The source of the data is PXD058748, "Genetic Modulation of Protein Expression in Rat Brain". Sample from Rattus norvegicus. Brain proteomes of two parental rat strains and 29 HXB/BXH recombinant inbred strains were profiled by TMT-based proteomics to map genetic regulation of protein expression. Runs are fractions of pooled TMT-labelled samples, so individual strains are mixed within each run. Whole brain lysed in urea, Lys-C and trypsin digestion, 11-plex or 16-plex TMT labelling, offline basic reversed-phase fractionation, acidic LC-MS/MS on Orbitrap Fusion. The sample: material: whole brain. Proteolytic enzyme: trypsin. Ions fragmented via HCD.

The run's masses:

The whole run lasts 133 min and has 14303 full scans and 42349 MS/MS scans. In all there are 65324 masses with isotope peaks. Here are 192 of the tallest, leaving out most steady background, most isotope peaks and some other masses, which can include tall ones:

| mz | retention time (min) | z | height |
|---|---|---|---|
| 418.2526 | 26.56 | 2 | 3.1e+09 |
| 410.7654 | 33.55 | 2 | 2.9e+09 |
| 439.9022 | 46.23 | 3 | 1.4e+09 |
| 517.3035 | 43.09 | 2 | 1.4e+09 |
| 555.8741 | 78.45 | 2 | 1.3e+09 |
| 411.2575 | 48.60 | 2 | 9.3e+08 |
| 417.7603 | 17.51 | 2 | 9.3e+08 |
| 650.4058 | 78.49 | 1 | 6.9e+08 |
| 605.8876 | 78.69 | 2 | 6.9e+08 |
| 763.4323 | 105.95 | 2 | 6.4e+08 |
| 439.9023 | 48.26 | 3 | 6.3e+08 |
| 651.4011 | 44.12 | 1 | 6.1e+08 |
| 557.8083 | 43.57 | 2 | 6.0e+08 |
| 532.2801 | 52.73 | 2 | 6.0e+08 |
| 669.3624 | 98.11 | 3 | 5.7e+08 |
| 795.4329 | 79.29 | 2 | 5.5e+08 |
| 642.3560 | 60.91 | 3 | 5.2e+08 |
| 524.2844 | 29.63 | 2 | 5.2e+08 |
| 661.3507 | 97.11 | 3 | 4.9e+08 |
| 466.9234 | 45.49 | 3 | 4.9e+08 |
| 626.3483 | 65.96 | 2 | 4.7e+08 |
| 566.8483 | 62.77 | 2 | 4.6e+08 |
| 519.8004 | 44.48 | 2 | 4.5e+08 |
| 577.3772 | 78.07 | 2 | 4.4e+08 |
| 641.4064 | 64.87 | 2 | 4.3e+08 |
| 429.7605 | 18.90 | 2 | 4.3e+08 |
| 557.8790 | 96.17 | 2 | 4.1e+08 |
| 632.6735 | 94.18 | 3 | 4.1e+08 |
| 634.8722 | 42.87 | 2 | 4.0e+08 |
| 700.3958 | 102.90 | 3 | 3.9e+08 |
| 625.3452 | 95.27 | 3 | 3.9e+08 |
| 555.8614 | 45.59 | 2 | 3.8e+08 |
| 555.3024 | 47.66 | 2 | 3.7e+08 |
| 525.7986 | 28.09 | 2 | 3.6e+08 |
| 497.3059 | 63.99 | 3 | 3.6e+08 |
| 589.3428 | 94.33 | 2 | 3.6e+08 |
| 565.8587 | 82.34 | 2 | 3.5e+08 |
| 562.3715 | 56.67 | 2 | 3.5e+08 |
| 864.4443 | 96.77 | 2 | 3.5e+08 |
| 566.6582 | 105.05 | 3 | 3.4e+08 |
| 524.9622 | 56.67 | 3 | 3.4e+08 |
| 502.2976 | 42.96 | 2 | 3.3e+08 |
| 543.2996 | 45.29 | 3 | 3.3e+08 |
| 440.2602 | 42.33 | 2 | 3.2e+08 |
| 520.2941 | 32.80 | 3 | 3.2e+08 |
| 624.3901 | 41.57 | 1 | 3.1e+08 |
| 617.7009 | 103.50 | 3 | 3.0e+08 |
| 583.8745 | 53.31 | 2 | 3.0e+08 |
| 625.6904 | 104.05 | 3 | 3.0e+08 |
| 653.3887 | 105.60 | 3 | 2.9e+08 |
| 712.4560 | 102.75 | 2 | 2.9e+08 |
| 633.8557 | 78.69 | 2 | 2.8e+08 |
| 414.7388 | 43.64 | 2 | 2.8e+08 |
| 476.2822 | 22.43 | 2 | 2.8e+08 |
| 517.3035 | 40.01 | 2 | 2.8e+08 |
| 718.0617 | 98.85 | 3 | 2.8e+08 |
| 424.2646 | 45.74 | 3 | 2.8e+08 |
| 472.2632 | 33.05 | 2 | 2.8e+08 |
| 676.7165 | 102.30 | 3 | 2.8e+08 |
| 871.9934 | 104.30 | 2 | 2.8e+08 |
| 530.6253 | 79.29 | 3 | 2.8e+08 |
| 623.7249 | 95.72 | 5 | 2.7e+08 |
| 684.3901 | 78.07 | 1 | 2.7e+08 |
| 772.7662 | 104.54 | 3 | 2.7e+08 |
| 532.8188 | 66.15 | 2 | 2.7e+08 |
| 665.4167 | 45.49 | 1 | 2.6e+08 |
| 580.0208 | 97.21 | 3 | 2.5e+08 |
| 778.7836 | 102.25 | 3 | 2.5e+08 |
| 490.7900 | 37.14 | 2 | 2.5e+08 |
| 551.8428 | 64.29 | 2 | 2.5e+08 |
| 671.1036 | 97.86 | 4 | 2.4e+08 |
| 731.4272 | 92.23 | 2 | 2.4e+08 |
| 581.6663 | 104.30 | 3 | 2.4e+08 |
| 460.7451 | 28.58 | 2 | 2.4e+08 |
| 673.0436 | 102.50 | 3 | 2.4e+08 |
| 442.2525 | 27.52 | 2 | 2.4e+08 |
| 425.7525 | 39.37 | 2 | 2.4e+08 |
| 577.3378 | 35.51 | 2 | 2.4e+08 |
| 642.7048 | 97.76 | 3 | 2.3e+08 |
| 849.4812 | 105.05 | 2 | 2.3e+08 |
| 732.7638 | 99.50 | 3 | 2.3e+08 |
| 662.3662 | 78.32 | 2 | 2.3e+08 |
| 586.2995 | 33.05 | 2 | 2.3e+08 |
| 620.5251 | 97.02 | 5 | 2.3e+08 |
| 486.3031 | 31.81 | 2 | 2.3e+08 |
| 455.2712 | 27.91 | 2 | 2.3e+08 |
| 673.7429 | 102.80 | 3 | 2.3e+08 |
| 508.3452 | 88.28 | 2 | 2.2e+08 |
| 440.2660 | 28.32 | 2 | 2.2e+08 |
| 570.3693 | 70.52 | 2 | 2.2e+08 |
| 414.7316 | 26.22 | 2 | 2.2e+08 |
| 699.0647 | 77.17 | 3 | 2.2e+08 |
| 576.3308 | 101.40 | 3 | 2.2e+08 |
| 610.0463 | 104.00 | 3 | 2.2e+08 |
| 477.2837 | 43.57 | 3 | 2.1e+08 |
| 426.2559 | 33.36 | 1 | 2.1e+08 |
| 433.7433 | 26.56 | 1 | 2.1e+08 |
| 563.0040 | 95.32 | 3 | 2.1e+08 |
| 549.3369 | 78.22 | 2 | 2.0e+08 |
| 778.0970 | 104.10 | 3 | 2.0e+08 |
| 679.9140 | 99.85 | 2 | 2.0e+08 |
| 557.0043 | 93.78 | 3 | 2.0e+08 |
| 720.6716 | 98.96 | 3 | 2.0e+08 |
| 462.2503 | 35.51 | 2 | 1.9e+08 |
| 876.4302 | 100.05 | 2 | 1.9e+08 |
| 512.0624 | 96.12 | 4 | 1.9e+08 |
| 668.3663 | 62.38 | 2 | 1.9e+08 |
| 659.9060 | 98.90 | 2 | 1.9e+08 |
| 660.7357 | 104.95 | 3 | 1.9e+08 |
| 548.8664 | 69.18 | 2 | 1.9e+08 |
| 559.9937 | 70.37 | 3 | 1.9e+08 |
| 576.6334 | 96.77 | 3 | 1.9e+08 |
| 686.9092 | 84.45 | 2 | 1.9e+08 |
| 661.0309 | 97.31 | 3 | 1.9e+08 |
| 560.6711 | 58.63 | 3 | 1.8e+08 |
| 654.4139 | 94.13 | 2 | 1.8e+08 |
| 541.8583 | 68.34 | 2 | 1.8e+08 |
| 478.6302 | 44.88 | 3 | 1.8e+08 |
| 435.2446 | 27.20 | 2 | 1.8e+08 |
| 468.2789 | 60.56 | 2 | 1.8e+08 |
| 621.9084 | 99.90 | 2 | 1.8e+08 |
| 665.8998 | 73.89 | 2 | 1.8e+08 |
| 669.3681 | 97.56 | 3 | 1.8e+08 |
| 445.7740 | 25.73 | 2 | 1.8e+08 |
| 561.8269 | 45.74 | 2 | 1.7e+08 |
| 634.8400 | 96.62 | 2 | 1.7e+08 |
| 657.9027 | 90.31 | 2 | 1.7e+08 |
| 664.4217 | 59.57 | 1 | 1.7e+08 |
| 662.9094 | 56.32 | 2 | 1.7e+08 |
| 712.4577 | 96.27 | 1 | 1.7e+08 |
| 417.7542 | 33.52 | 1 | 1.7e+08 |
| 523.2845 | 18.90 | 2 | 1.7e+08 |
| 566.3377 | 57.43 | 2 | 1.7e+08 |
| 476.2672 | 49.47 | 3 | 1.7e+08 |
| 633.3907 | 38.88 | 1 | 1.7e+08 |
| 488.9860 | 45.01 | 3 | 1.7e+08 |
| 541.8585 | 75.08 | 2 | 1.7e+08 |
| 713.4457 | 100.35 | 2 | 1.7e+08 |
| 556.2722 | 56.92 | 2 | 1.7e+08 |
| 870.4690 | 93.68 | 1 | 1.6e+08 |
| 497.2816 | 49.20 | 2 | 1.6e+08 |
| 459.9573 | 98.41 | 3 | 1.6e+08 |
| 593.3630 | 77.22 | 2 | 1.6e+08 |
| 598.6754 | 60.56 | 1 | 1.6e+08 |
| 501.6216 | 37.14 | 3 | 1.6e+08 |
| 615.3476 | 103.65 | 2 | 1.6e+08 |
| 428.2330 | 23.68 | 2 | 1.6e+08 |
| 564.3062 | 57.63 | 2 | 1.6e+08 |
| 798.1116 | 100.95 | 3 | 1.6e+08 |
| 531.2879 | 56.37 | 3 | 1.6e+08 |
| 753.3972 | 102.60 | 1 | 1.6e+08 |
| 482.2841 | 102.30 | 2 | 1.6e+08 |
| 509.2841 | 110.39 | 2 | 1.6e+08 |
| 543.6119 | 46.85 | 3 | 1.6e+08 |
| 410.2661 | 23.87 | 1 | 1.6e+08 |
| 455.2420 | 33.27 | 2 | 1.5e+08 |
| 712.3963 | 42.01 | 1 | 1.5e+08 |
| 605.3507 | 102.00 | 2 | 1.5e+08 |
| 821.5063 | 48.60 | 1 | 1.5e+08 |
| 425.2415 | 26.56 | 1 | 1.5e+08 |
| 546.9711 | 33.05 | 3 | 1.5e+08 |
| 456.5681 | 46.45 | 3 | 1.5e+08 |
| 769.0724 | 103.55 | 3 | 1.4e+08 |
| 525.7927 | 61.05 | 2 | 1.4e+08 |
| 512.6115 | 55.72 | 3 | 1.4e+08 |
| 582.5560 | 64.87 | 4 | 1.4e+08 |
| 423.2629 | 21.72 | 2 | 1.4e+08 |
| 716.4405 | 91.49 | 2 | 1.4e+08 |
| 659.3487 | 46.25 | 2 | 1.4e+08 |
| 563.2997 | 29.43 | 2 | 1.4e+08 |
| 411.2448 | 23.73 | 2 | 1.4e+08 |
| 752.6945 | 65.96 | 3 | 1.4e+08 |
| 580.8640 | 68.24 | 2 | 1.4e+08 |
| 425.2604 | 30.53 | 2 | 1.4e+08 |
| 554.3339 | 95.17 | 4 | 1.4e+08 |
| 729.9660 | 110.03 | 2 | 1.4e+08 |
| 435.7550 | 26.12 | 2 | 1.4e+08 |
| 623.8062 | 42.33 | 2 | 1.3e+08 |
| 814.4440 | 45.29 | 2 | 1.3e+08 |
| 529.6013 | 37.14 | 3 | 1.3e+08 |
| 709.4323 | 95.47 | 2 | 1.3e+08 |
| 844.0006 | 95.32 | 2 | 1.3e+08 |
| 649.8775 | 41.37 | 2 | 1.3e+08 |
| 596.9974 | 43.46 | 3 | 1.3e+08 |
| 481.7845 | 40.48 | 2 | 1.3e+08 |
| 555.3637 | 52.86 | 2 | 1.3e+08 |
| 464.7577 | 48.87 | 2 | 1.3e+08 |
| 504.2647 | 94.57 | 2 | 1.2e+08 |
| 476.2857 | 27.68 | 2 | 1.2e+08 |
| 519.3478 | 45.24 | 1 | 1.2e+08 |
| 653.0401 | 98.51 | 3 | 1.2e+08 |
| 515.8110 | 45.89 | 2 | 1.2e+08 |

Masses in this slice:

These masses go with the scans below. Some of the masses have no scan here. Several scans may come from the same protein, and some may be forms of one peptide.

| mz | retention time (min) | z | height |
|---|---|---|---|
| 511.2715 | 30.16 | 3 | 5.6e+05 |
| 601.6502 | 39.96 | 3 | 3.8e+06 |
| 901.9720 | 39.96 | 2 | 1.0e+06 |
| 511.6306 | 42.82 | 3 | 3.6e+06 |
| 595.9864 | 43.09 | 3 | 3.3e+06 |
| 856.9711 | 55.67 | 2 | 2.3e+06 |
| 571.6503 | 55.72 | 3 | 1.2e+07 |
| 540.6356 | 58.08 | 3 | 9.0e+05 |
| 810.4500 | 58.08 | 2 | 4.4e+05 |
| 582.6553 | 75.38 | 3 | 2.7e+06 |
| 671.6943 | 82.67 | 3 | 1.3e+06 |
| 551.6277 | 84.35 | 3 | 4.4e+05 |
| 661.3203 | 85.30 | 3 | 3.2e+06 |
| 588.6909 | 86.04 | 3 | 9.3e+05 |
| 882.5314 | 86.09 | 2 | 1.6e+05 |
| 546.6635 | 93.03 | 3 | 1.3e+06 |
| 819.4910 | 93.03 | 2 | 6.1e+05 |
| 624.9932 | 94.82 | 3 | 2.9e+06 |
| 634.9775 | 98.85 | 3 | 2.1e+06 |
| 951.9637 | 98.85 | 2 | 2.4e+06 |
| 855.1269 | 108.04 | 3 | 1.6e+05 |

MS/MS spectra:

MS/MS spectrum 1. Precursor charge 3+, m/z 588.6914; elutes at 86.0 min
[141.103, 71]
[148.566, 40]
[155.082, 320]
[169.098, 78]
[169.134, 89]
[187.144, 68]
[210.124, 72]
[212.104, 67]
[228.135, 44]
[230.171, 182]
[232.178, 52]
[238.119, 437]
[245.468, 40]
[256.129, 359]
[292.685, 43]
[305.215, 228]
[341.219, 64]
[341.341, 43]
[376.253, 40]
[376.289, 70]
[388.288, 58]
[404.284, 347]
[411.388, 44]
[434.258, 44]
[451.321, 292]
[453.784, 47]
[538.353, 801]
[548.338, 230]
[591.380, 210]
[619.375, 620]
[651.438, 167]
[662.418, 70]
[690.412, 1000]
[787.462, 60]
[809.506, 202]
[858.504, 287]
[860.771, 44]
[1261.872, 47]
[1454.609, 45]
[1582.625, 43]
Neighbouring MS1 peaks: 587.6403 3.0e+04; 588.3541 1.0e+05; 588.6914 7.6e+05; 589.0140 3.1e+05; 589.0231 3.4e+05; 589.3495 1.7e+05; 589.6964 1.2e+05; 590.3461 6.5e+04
Annotation: 141.103: AP-CO internal, 155.082: PG internal, 169.098: AP internal, 238.119: PGT-H2O internal, 256.129: PGT internal, 305.215: cleaved tag, 376.289: a1, 404.284: b1, 451.321: y1, 453.784: y6^2, 538.353: y2, 548.338: b3, 591.380: a4, 619.375: b4, 651.438: y3, 662.418: a5, 690.412: b5, 787.462: b6, 809.506: y5, 858.504: b7
Rank 1: [TMTpro]-VSGAAPAPGTISK[TMTpro] - 99%

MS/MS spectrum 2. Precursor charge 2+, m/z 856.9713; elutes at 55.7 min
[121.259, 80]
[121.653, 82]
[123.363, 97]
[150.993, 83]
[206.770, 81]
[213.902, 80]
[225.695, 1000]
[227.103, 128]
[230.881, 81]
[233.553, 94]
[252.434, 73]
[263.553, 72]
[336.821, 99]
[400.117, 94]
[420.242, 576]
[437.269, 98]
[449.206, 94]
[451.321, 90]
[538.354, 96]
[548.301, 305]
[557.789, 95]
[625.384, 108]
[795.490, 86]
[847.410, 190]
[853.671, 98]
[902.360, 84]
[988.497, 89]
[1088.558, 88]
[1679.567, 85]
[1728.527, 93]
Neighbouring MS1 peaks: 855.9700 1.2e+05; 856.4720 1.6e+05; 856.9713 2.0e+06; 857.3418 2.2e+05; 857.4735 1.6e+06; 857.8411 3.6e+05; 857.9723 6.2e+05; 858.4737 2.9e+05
Annotation: 420.242: b1, 451.321: y1, 538.354: y2, 548.301: b2, 625.384: y3, 795.490: y5, 847.410: b5, 1088.558: b8
Rank 1: [TMTpro]-DQPSDAAVSSK[TMTpro] - 99%

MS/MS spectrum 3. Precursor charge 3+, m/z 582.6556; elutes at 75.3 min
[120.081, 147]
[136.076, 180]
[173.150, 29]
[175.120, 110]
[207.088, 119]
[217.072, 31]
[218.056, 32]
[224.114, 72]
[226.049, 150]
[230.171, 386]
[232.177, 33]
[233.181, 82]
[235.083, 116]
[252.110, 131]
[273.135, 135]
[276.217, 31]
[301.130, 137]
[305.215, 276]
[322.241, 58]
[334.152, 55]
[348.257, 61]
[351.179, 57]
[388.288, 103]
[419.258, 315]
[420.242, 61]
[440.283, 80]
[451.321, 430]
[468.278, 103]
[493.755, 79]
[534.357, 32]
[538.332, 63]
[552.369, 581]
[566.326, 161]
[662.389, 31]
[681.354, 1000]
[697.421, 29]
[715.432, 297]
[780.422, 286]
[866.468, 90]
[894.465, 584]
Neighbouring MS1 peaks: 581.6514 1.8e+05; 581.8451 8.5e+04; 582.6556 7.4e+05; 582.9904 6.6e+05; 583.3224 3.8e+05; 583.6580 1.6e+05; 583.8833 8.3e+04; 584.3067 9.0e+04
Annotation: 120.081: imm(F), 136.076: imm(Y), 224.114: NH-CO internal, 252.110: NH internal, 273.135: HY-CO internal, 301.130: HY internal, 305.215: cleaved tag, 351.179: VNH internal, 419.258: b1, 451.321: y1, 534.357: y2-H2O, 538.332: a2, 552.369: y2, 566.326: b2, 681.354: b3, 697.421: y3-H2O, 715.432: y3, 780.422: b4, 866.468: a5, 894.465: b5
Rank 1: [TMTpro]-NFDVNHYTK[TMTpro] - 99%

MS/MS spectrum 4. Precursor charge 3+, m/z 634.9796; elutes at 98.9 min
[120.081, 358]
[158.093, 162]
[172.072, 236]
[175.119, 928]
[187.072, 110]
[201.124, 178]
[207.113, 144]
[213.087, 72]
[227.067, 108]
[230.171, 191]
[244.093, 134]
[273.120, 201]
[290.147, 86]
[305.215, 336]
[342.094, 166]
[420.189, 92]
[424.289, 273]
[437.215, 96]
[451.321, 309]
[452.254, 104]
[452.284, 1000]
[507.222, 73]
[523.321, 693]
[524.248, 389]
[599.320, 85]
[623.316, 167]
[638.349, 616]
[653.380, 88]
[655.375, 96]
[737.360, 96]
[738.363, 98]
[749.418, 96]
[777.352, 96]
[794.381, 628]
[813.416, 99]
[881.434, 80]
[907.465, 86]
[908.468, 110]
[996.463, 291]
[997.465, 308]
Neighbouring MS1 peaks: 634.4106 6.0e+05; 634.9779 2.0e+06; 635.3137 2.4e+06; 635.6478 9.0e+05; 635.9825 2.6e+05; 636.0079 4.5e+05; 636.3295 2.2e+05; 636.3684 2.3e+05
Annotation: 120.081: imm(F), 158.093: y1-NH3, 172.072: GN internal, 175.119: y1, 187.072: AD internal, 244.093: DQ internal, 273.120: y2-NH3, 290.147: y2, 305.215: cleaved tag, 420.189: y3-NH3, 424.289: a1, 437.215: y3, 452.284: b1, 507.222: y4-NH3, 523.321: b2, 524.248: y4, 623.316: y5, 638.349: b3, 737.360: y6, 777.352: y7-NH3, 794.381: y7, 881.434: b5, 907.465: y8, 996.463: b6, 997.465: b6 13C
Rank 1: [TMTpro]-FADQDDIGNVSFDR - 99%

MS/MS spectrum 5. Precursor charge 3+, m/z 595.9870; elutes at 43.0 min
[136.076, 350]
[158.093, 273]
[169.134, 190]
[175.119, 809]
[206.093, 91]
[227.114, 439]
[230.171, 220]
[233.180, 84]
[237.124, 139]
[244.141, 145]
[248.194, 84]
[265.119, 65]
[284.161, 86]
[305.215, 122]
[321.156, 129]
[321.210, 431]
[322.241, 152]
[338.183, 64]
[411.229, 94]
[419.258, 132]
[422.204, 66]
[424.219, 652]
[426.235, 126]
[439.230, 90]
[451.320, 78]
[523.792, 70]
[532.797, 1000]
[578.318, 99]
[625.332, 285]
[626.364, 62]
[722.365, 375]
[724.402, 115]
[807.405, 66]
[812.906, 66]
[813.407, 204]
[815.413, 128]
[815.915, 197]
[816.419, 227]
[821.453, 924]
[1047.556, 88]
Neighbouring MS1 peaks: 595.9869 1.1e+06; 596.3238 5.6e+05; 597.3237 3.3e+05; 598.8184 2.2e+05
Annotation: 136.076: imm(Y), 158.093: y1-NH3, 175.119: y1, 237.124: TY-CO internal, 244.141: SR internal, 265.119: TY internal, 284.161: PVS internal, 305.215: cleaved tag, 321.156: y2-NH3, 338.183: y2, 411.229: y7^2, 419.258: b1, 422.204: y3-NH3, 439.230: y3, 523.792: y9-H2O^2, 532.797: y9^2, 625.332: y5, 722.365: b4, 724.402: y6, 821.453: y7, 1047.556: y9-NH3
Rank 1: [TMTpro]-NSTDSRPVSVTYR - 99%

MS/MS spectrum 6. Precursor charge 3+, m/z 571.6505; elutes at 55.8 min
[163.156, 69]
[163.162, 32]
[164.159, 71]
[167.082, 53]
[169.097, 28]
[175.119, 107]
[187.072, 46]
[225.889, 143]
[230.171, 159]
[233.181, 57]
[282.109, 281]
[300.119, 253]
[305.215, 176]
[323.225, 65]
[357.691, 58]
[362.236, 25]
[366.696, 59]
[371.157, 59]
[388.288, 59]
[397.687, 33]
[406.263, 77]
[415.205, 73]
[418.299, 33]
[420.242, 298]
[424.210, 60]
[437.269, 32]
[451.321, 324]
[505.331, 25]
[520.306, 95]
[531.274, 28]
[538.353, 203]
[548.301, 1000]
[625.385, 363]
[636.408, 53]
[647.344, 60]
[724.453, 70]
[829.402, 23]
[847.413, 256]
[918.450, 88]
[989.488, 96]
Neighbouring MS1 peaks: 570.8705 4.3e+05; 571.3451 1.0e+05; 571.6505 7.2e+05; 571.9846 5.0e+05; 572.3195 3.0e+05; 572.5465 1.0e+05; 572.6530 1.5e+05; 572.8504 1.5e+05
The same neutral mass as scan 2, at another charge and at about the same time. Shared peaks include scan 2's b1, b2, b5, y1, y2 and y3.
Annotation: 187.072: DA internal, 282.109: PSD-H2O internal, 300.119: PSD internal, 305.215: cleaved tag, 371.157: PSDA internal, 420.242: b1, 451.321: y1, 520.306: a2, 531.274: b2-NH3, 538.353: y2, 548.301: b2, 625.385: y3, 724.453: y4, 829.402: b5-H2O, 847.413: b5, 918.450: b6, 989.488: b7
Rank 1: [TMTpro]-DQPSDAAVSSK[TMTpro] - 99%

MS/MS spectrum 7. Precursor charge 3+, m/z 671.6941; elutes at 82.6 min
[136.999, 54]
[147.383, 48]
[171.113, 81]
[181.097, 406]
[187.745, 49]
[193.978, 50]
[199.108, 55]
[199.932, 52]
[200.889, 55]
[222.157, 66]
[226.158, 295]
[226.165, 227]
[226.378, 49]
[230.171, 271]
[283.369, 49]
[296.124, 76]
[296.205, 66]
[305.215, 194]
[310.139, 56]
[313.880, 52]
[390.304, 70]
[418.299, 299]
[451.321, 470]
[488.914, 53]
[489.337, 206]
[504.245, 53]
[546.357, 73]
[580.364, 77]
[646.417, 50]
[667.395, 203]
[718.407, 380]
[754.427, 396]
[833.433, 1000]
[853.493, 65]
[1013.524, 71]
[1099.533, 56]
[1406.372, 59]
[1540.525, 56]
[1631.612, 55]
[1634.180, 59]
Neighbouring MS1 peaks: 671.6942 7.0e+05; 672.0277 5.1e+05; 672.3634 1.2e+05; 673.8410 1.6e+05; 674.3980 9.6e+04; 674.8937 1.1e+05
Annotation: 171.113: PT-CO internal, 181.097: PT-H2O internal, 199.108: PT internal, 226.165: y1^2, 305.215: cleaved tag, 390.304: a1, 418.299: b1, 451.321: y1, 489.337: b2, 546.357: b3, 580.364: y2, 667.395: y3, 718.407: b5, 754.427: y4, 833.433: b6, 853.493: y5, 1013.524: b8-H2O
Rank 1: [TMTpro]-IAGGDDPTEVSSEK[TMTpro] - 99%

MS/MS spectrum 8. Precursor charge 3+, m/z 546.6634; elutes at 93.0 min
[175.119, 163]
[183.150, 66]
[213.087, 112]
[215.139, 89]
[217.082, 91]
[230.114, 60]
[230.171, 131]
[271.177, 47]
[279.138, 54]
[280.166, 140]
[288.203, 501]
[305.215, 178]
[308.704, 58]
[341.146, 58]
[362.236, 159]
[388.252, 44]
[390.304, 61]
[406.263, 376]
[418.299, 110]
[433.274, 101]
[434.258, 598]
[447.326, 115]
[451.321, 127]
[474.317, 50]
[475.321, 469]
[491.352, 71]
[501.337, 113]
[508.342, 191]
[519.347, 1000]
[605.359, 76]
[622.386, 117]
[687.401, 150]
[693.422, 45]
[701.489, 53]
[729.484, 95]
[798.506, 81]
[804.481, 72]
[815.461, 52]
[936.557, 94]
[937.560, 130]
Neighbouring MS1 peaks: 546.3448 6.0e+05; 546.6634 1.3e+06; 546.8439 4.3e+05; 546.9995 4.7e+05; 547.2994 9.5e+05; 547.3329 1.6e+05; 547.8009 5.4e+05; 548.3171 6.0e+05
Annotation: 305.215: cleaved tag, 406.263: b1, 451.321: y1, 491.352: a2, 501.337: b2-H2O, 508.342: y2, 519.347: b2, 605.359: y3-NH3, 622.386: y3, 693.422: y4, 701.489: a4, 729.484: b4, 798.506: b5-H2O
Rank 1: [TMTpro]-TLPLSEANGK[TMTpro] - 99%

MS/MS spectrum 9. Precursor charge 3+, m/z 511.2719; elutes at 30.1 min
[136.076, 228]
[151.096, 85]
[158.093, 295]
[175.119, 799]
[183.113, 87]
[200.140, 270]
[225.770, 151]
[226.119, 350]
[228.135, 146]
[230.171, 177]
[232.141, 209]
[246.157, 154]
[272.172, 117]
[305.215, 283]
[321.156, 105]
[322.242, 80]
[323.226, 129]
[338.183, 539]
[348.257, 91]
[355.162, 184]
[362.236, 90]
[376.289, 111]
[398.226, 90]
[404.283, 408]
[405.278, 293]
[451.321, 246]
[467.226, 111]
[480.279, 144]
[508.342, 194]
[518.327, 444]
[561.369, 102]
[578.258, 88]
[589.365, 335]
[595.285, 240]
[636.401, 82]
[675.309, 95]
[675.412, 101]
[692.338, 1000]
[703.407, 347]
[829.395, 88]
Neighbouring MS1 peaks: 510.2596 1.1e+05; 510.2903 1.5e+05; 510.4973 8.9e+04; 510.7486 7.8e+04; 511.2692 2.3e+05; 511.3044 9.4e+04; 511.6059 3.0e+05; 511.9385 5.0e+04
Annotation: 136.076: imm(Y), 158.093: y1-NH3, 175.119: y1, 226.119: PQ internal, 305.215: cleaved tag, 321.156: y2-NH3, 338.183: y2, 355.162: PQE internal, 376.289: a1, 404.283: b1, 467.226: y3, 518.327: b2, 561.369: a3, 578.258: y4-NH3, 589.365: b3, 595.285: y4, 675.309: y5-NH3, 675.412: a4, 692.338: y5, 703.407: b4, 829.395: y6
Rank 1: [TMTpro]-VNANHPQEYR - 99%

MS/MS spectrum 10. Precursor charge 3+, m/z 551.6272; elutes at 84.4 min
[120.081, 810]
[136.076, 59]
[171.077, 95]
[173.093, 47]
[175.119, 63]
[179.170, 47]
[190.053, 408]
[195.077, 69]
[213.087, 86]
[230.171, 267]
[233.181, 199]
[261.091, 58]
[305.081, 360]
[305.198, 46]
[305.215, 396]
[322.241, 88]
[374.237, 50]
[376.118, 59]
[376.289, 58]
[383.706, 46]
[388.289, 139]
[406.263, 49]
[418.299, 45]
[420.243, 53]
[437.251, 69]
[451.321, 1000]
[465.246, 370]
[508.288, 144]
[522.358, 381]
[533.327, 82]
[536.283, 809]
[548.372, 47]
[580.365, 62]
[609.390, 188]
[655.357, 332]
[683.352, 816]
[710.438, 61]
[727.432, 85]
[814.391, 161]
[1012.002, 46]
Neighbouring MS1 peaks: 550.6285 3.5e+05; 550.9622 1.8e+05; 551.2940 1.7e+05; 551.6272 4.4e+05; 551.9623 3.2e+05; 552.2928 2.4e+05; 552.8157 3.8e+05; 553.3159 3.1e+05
Annotation: 120.081: imm(F), 261.091: ME internal, 305.198: y3^2, 305.215: cleaved tag, 420.243: y5^2, 437.251: a1, 451.321: y1, 465.246: b1, 508.288: a2, 522.358: y2, 536.283: b2, 609.390: y3, 655.357: a3, 683.352: b3, 710.438: y4, 814.391: b4
Rank 1: [TMTpro]-C[Carbamidomethyl]AFMETSAK[TMTpro] - 99%

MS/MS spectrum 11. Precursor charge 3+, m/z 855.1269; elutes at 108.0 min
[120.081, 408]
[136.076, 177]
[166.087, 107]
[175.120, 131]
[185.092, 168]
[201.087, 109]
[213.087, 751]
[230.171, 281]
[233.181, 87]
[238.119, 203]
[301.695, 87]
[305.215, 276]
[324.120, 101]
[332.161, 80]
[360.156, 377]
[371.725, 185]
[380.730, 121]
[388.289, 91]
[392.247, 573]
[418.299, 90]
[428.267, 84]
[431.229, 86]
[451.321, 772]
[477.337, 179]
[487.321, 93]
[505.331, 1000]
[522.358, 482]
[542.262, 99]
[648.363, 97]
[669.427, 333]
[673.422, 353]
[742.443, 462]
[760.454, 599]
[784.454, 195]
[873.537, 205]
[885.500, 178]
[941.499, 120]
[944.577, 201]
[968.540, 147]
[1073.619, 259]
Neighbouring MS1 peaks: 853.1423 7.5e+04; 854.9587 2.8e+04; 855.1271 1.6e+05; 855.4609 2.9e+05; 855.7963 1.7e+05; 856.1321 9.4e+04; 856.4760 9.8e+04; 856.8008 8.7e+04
Annotation: 120.081: imm(F), 185.092: PD-CO internal, 201.087: AE internal, 213.087: PD internal, 305.215: cleaved tag, 360.156: PDF internal, 392.247: b1, 451.321: y1, 477.337: a2, 487.321: b2-H2O, 505.331: b2, 522.358: y2, 669.427: y3, 673.422: b4, 742.443: b5-H2O, 760.454: b5, 784.454: y4, 873.537: b6, 885.500: y5, 944.577: b7, 968.540: y6-CH4SO, 1073.619: b8
Rank 1: [TMTpro]-SLPASLAEPDFVM[Oxidation]TDFAK[TMTpro] - 99%

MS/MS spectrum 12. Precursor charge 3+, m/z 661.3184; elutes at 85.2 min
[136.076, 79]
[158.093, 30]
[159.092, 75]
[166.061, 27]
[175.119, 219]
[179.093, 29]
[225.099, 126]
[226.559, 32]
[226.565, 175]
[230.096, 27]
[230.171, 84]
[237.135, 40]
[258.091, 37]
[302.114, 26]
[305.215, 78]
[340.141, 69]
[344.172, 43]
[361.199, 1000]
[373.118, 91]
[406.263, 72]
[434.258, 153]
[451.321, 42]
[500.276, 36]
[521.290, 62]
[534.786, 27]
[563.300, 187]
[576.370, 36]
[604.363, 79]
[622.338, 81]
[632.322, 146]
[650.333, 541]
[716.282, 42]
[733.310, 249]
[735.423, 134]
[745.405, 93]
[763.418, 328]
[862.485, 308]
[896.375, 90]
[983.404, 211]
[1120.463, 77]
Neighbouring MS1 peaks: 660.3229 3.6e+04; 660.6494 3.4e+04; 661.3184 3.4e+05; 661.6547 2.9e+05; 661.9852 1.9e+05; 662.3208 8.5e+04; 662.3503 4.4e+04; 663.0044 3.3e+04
Annotation: 136.076: imm(Y), 158.093: y1-NH3, 159.092: imm(W), 175.119: y1, 225.099: HS internal, 230.096: PC[Carbamidomethyl]-CO internal, 237.135: VH internal, 258.091: PC[Carbamidomethyl] internal, 302.114: DW internal, 305.215: cleaved tag, 344.172: y2-NH3, 361.199: y2, 373.118: PC[Carbamidomethyl]D internal, 406.263: a1, 434.258: b1, 500.276: b6^2, 534.786: b7-H2O^2, 563.300: b2, 622.338: a3, 632.322: b3-H2O, 650.333: b3, 716.282: y5-NH3, 733.310: y5, 735.423: a4, 745.405: b4-H2O, 763.418: b4, 862.485: b5, 896.375: y6, 983.404: y7, 1120.463: y8
Rank 1: [TMTpro]-EESIVHSYPC[Carbamidomethyl]DWR - 99%

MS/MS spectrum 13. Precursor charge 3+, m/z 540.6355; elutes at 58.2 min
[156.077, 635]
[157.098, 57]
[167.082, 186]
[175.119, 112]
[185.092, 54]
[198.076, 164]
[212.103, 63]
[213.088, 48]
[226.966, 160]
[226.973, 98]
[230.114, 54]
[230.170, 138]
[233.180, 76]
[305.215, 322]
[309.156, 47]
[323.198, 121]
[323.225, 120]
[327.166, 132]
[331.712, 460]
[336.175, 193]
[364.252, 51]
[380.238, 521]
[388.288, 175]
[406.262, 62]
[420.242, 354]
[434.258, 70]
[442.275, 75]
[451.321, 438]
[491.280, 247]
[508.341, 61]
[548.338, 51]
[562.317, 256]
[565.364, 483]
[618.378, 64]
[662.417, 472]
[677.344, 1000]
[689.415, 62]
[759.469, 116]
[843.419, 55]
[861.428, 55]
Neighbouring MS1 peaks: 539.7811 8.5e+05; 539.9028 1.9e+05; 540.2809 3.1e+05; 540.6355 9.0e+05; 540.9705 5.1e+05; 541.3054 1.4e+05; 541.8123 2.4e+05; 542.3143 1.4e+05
Annotation: 157.098: PS-CO internal, 167.082: PS-H2O internal, 185.092: PS internal, 212.103: PN internal, 213.088: DP internal, 305.215: cleaved tag, 309.156: PPN internal, 323.198: y3-NH3^2, 331.712: y3^2, 380.238: y4^2, 420.242: b1, 451.321: y1, 491.280: b2, 548.338: y2-NH3, 562.317: b3, 565.364: y2, 662.417: y3, 677.344: b4, 759.469: y4, 843.419: b6-H2O, 861.428: b6
Rank 1: [TMTpro]-DAADPSPPNK[TMTpro] - 99%

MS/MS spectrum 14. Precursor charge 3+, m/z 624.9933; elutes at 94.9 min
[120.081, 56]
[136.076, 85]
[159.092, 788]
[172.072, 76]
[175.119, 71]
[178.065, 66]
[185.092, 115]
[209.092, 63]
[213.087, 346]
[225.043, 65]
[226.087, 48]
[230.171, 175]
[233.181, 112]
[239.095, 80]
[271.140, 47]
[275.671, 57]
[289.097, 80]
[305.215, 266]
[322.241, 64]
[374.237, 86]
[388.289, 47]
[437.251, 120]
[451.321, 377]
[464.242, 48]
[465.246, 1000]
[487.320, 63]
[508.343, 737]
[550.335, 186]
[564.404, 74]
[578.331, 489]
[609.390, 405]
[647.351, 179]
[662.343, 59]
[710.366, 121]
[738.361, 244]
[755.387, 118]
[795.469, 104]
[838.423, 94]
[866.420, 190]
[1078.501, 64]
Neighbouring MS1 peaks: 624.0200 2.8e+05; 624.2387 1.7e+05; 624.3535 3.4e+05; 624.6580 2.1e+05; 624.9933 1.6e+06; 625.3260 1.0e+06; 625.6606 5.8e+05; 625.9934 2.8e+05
Annotation: 159.092: imm(W), 185.092: PD-CO internal, 213.087: PD internal, 289.097: C[Carbamidomethyl]Q internal, 305.215: cleaved tag, 437.251: a1, 451.321: y1, 465.246: b1, 508.343: y2, 550.335: a2, 578.331: b2, 609.390: y3, 710.366: a3, 738.361: b3, 795.469: y4, 838.423: a4, 866.420: b4, 1078.501: b6
Rank 1: [TMTpro]-C[Carbamidomethyl]IC[Carbamidomethyl]QPDWTGK[TMTpro] - 99%

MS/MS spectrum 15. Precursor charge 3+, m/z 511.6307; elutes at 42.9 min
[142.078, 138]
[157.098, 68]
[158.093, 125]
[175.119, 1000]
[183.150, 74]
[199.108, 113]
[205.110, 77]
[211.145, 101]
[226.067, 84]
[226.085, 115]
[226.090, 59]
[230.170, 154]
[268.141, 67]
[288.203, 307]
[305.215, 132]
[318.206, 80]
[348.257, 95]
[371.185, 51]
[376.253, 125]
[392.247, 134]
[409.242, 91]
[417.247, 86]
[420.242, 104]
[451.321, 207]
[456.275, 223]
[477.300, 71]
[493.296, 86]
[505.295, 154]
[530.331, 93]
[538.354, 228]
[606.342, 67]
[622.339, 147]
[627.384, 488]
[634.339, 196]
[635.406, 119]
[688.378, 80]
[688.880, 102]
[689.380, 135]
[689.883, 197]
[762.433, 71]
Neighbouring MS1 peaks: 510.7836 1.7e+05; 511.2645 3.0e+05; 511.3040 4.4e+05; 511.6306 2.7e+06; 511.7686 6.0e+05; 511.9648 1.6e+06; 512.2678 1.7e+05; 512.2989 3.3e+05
Annotation: 158.093: y1-NH3, 175.119: y1, 305.215: cleaved tag, 392.247: b1, 417.247: y3, 456.275: y7^2, 493.296: b2, 530.331: y4, 622.339: b3, 627.384: y5
Rank 1: [TMTpro]-STEQRPLLER - 99%

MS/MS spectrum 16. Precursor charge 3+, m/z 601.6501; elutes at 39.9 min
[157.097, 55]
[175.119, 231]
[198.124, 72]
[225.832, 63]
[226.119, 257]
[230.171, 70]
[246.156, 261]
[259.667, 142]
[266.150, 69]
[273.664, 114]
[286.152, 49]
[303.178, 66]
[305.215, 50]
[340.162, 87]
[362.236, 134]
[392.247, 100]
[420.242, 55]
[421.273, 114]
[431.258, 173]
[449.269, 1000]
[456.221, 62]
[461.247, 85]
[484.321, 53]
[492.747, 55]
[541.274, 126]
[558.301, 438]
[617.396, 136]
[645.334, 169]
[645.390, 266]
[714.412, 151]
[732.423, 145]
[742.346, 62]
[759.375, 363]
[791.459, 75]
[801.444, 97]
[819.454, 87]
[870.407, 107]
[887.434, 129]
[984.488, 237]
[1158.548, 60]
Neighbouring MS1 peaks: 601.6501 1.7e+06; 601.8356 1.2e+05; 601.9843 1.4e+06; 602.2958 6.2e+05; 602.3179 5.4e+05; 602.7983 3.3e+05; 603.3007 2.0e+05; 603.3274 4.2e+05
Annotation: 175.119: y1, 198.124: PQ-CO internal, 226.119: PQ internal, 286.152: y2-NH3, 303.178: y2, 305.215: cleaved tag, 340.162: PQN internal, 362.236: b1, 421.273: a2, 431.258: b2-H2O, 449.269: b2, 461.247: y4, 492.747: y9^2, 541.274: y5-NH3, 558.301: y5, 617.396: a4, 645.334: y6, 645.390: b4, 714.412: b5-H2O, 732.423: b5, 742.346: y7-NH3, 759.375: y7, 791.459: a6, 801.444: b6-H2O, 819.454: b6, 870.407: y8-NH3, 887.434: y8, 984.488: y9, 1158.548: y11
Rank 1: [TMTpro]-GSPVSSPQNSPGTQR - 99%

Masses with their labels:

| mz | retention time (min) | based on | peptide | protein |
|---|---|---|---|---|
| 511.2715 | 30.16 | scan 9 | [TMTpro]-VNANHPQEYR | Il6st |
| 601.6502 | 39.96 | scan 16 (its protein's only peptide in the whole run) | [TMTpro]-GSPVSSPQNSPGTQR | Hecw2 (rests on one peptide) |
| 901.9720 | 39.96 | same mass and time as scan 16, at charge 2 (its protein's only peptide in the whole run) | [TMTpro]-GSPVSSPQNSPGTQR | Hecw2 (rests on one peptide) |
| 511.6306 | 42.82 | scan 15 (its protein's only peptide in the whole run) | [TMTpro]-STEQRPLLER | Rims2 (rests on one peptide) |
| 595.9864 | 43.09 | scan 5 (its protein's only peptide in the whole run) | [TMTpro]-NSTDSRPVSVTYR | Wdr20 (rests on one peptide) |
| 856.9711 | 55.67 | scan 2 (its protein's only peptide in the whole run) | [TMTpro]-DQPSDAAVSSK[TMTpro] | Mapk9 (rests on one peptide) |
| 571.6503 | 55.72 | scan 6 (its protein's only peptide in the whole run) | [TMTpro]-DQPSDAAVSSK[TMTpro] | Mapk9 (rests on one peptide) |
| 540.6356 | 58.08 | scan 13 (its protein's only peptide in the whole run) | [TMTpro]-DAADPSPPNK[TMTpro] | Wac (rests on one peptide) |
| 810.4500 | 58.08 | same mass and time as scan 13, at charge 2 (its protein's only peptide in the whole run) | [TMTpro]-DAADPSPPNK[TMTpro] | Wac (rests on one peptide) |
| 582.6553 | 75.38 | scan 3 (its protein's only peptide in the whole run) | [TMTpro]-NFDVNHYTK[TMTpro] | Vps50 (rests on one peptide) |
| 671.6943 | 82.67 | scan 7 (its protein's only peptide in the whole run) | [TMTpro]-IAGGDDPTEVSSEK[TMTpro] | Kif13b (rests on one peptide) |
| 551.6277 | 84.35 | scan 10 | [TMTpro]-C[Carbamidomethyl]AFMETSAK[TMTpro] | Diras2 |
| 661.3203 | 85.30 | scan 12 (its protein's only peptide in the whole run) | [TMTpro]-EESIVHSYPC[Carbamidomethyl]DWR | Iars2 (rests on one peptide) |
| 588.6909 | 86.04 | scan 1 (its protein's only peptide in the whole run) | [TMTpro]-VSGAAPAPGTISK[TMTpro] | RCG36756 (A6JRY4) (rests on one peptide) |
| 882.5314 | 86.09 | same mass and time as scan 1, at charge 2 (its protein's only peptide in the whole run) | [TMTpro]-VSGAAPAPGTISK[TMTpro] | RCG36756 (A6JRY4) (rests on one peptide) |
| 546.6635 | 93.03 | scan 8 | [TMTpro]-TLPLSEANGK[TMTpro] | Il6st |
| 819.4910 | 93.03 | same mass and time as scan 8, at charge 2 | [TMTpro]-TLPLSEANGK[TMTpro] | Il6st |
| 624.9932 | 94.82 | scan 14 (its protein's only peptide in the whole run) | [TMTpro]-C[Carbamidomethyl]IC[Carbamidomethyl]QPDWTGK[TMTpro] | Adam11 (rests on one peptide) |
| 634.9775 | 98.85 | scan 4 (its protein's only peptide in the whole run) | [TMTpro]-FADQDDIGNVSFDR | Ppp6r3 (rests on one peptide) |
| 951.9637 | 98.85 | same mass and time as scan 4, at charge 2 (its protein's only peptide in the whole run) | [TMTpro]-FADQDDIGNVSFDR | Ppp6r3 (rests on one peptide) |
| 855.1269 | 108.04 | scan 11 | [TMTpro]-SLPASLAEPDFVM[Oxidation]TDFAK[TMTpro] | Uba1 |

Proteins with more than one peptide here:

- Scans 8 and 9: 2 peptides of Interleukin-6 receptor subunit beta (Il6st, P40190). These scans cover residues 335-344 and 352-361 of its 918 residues.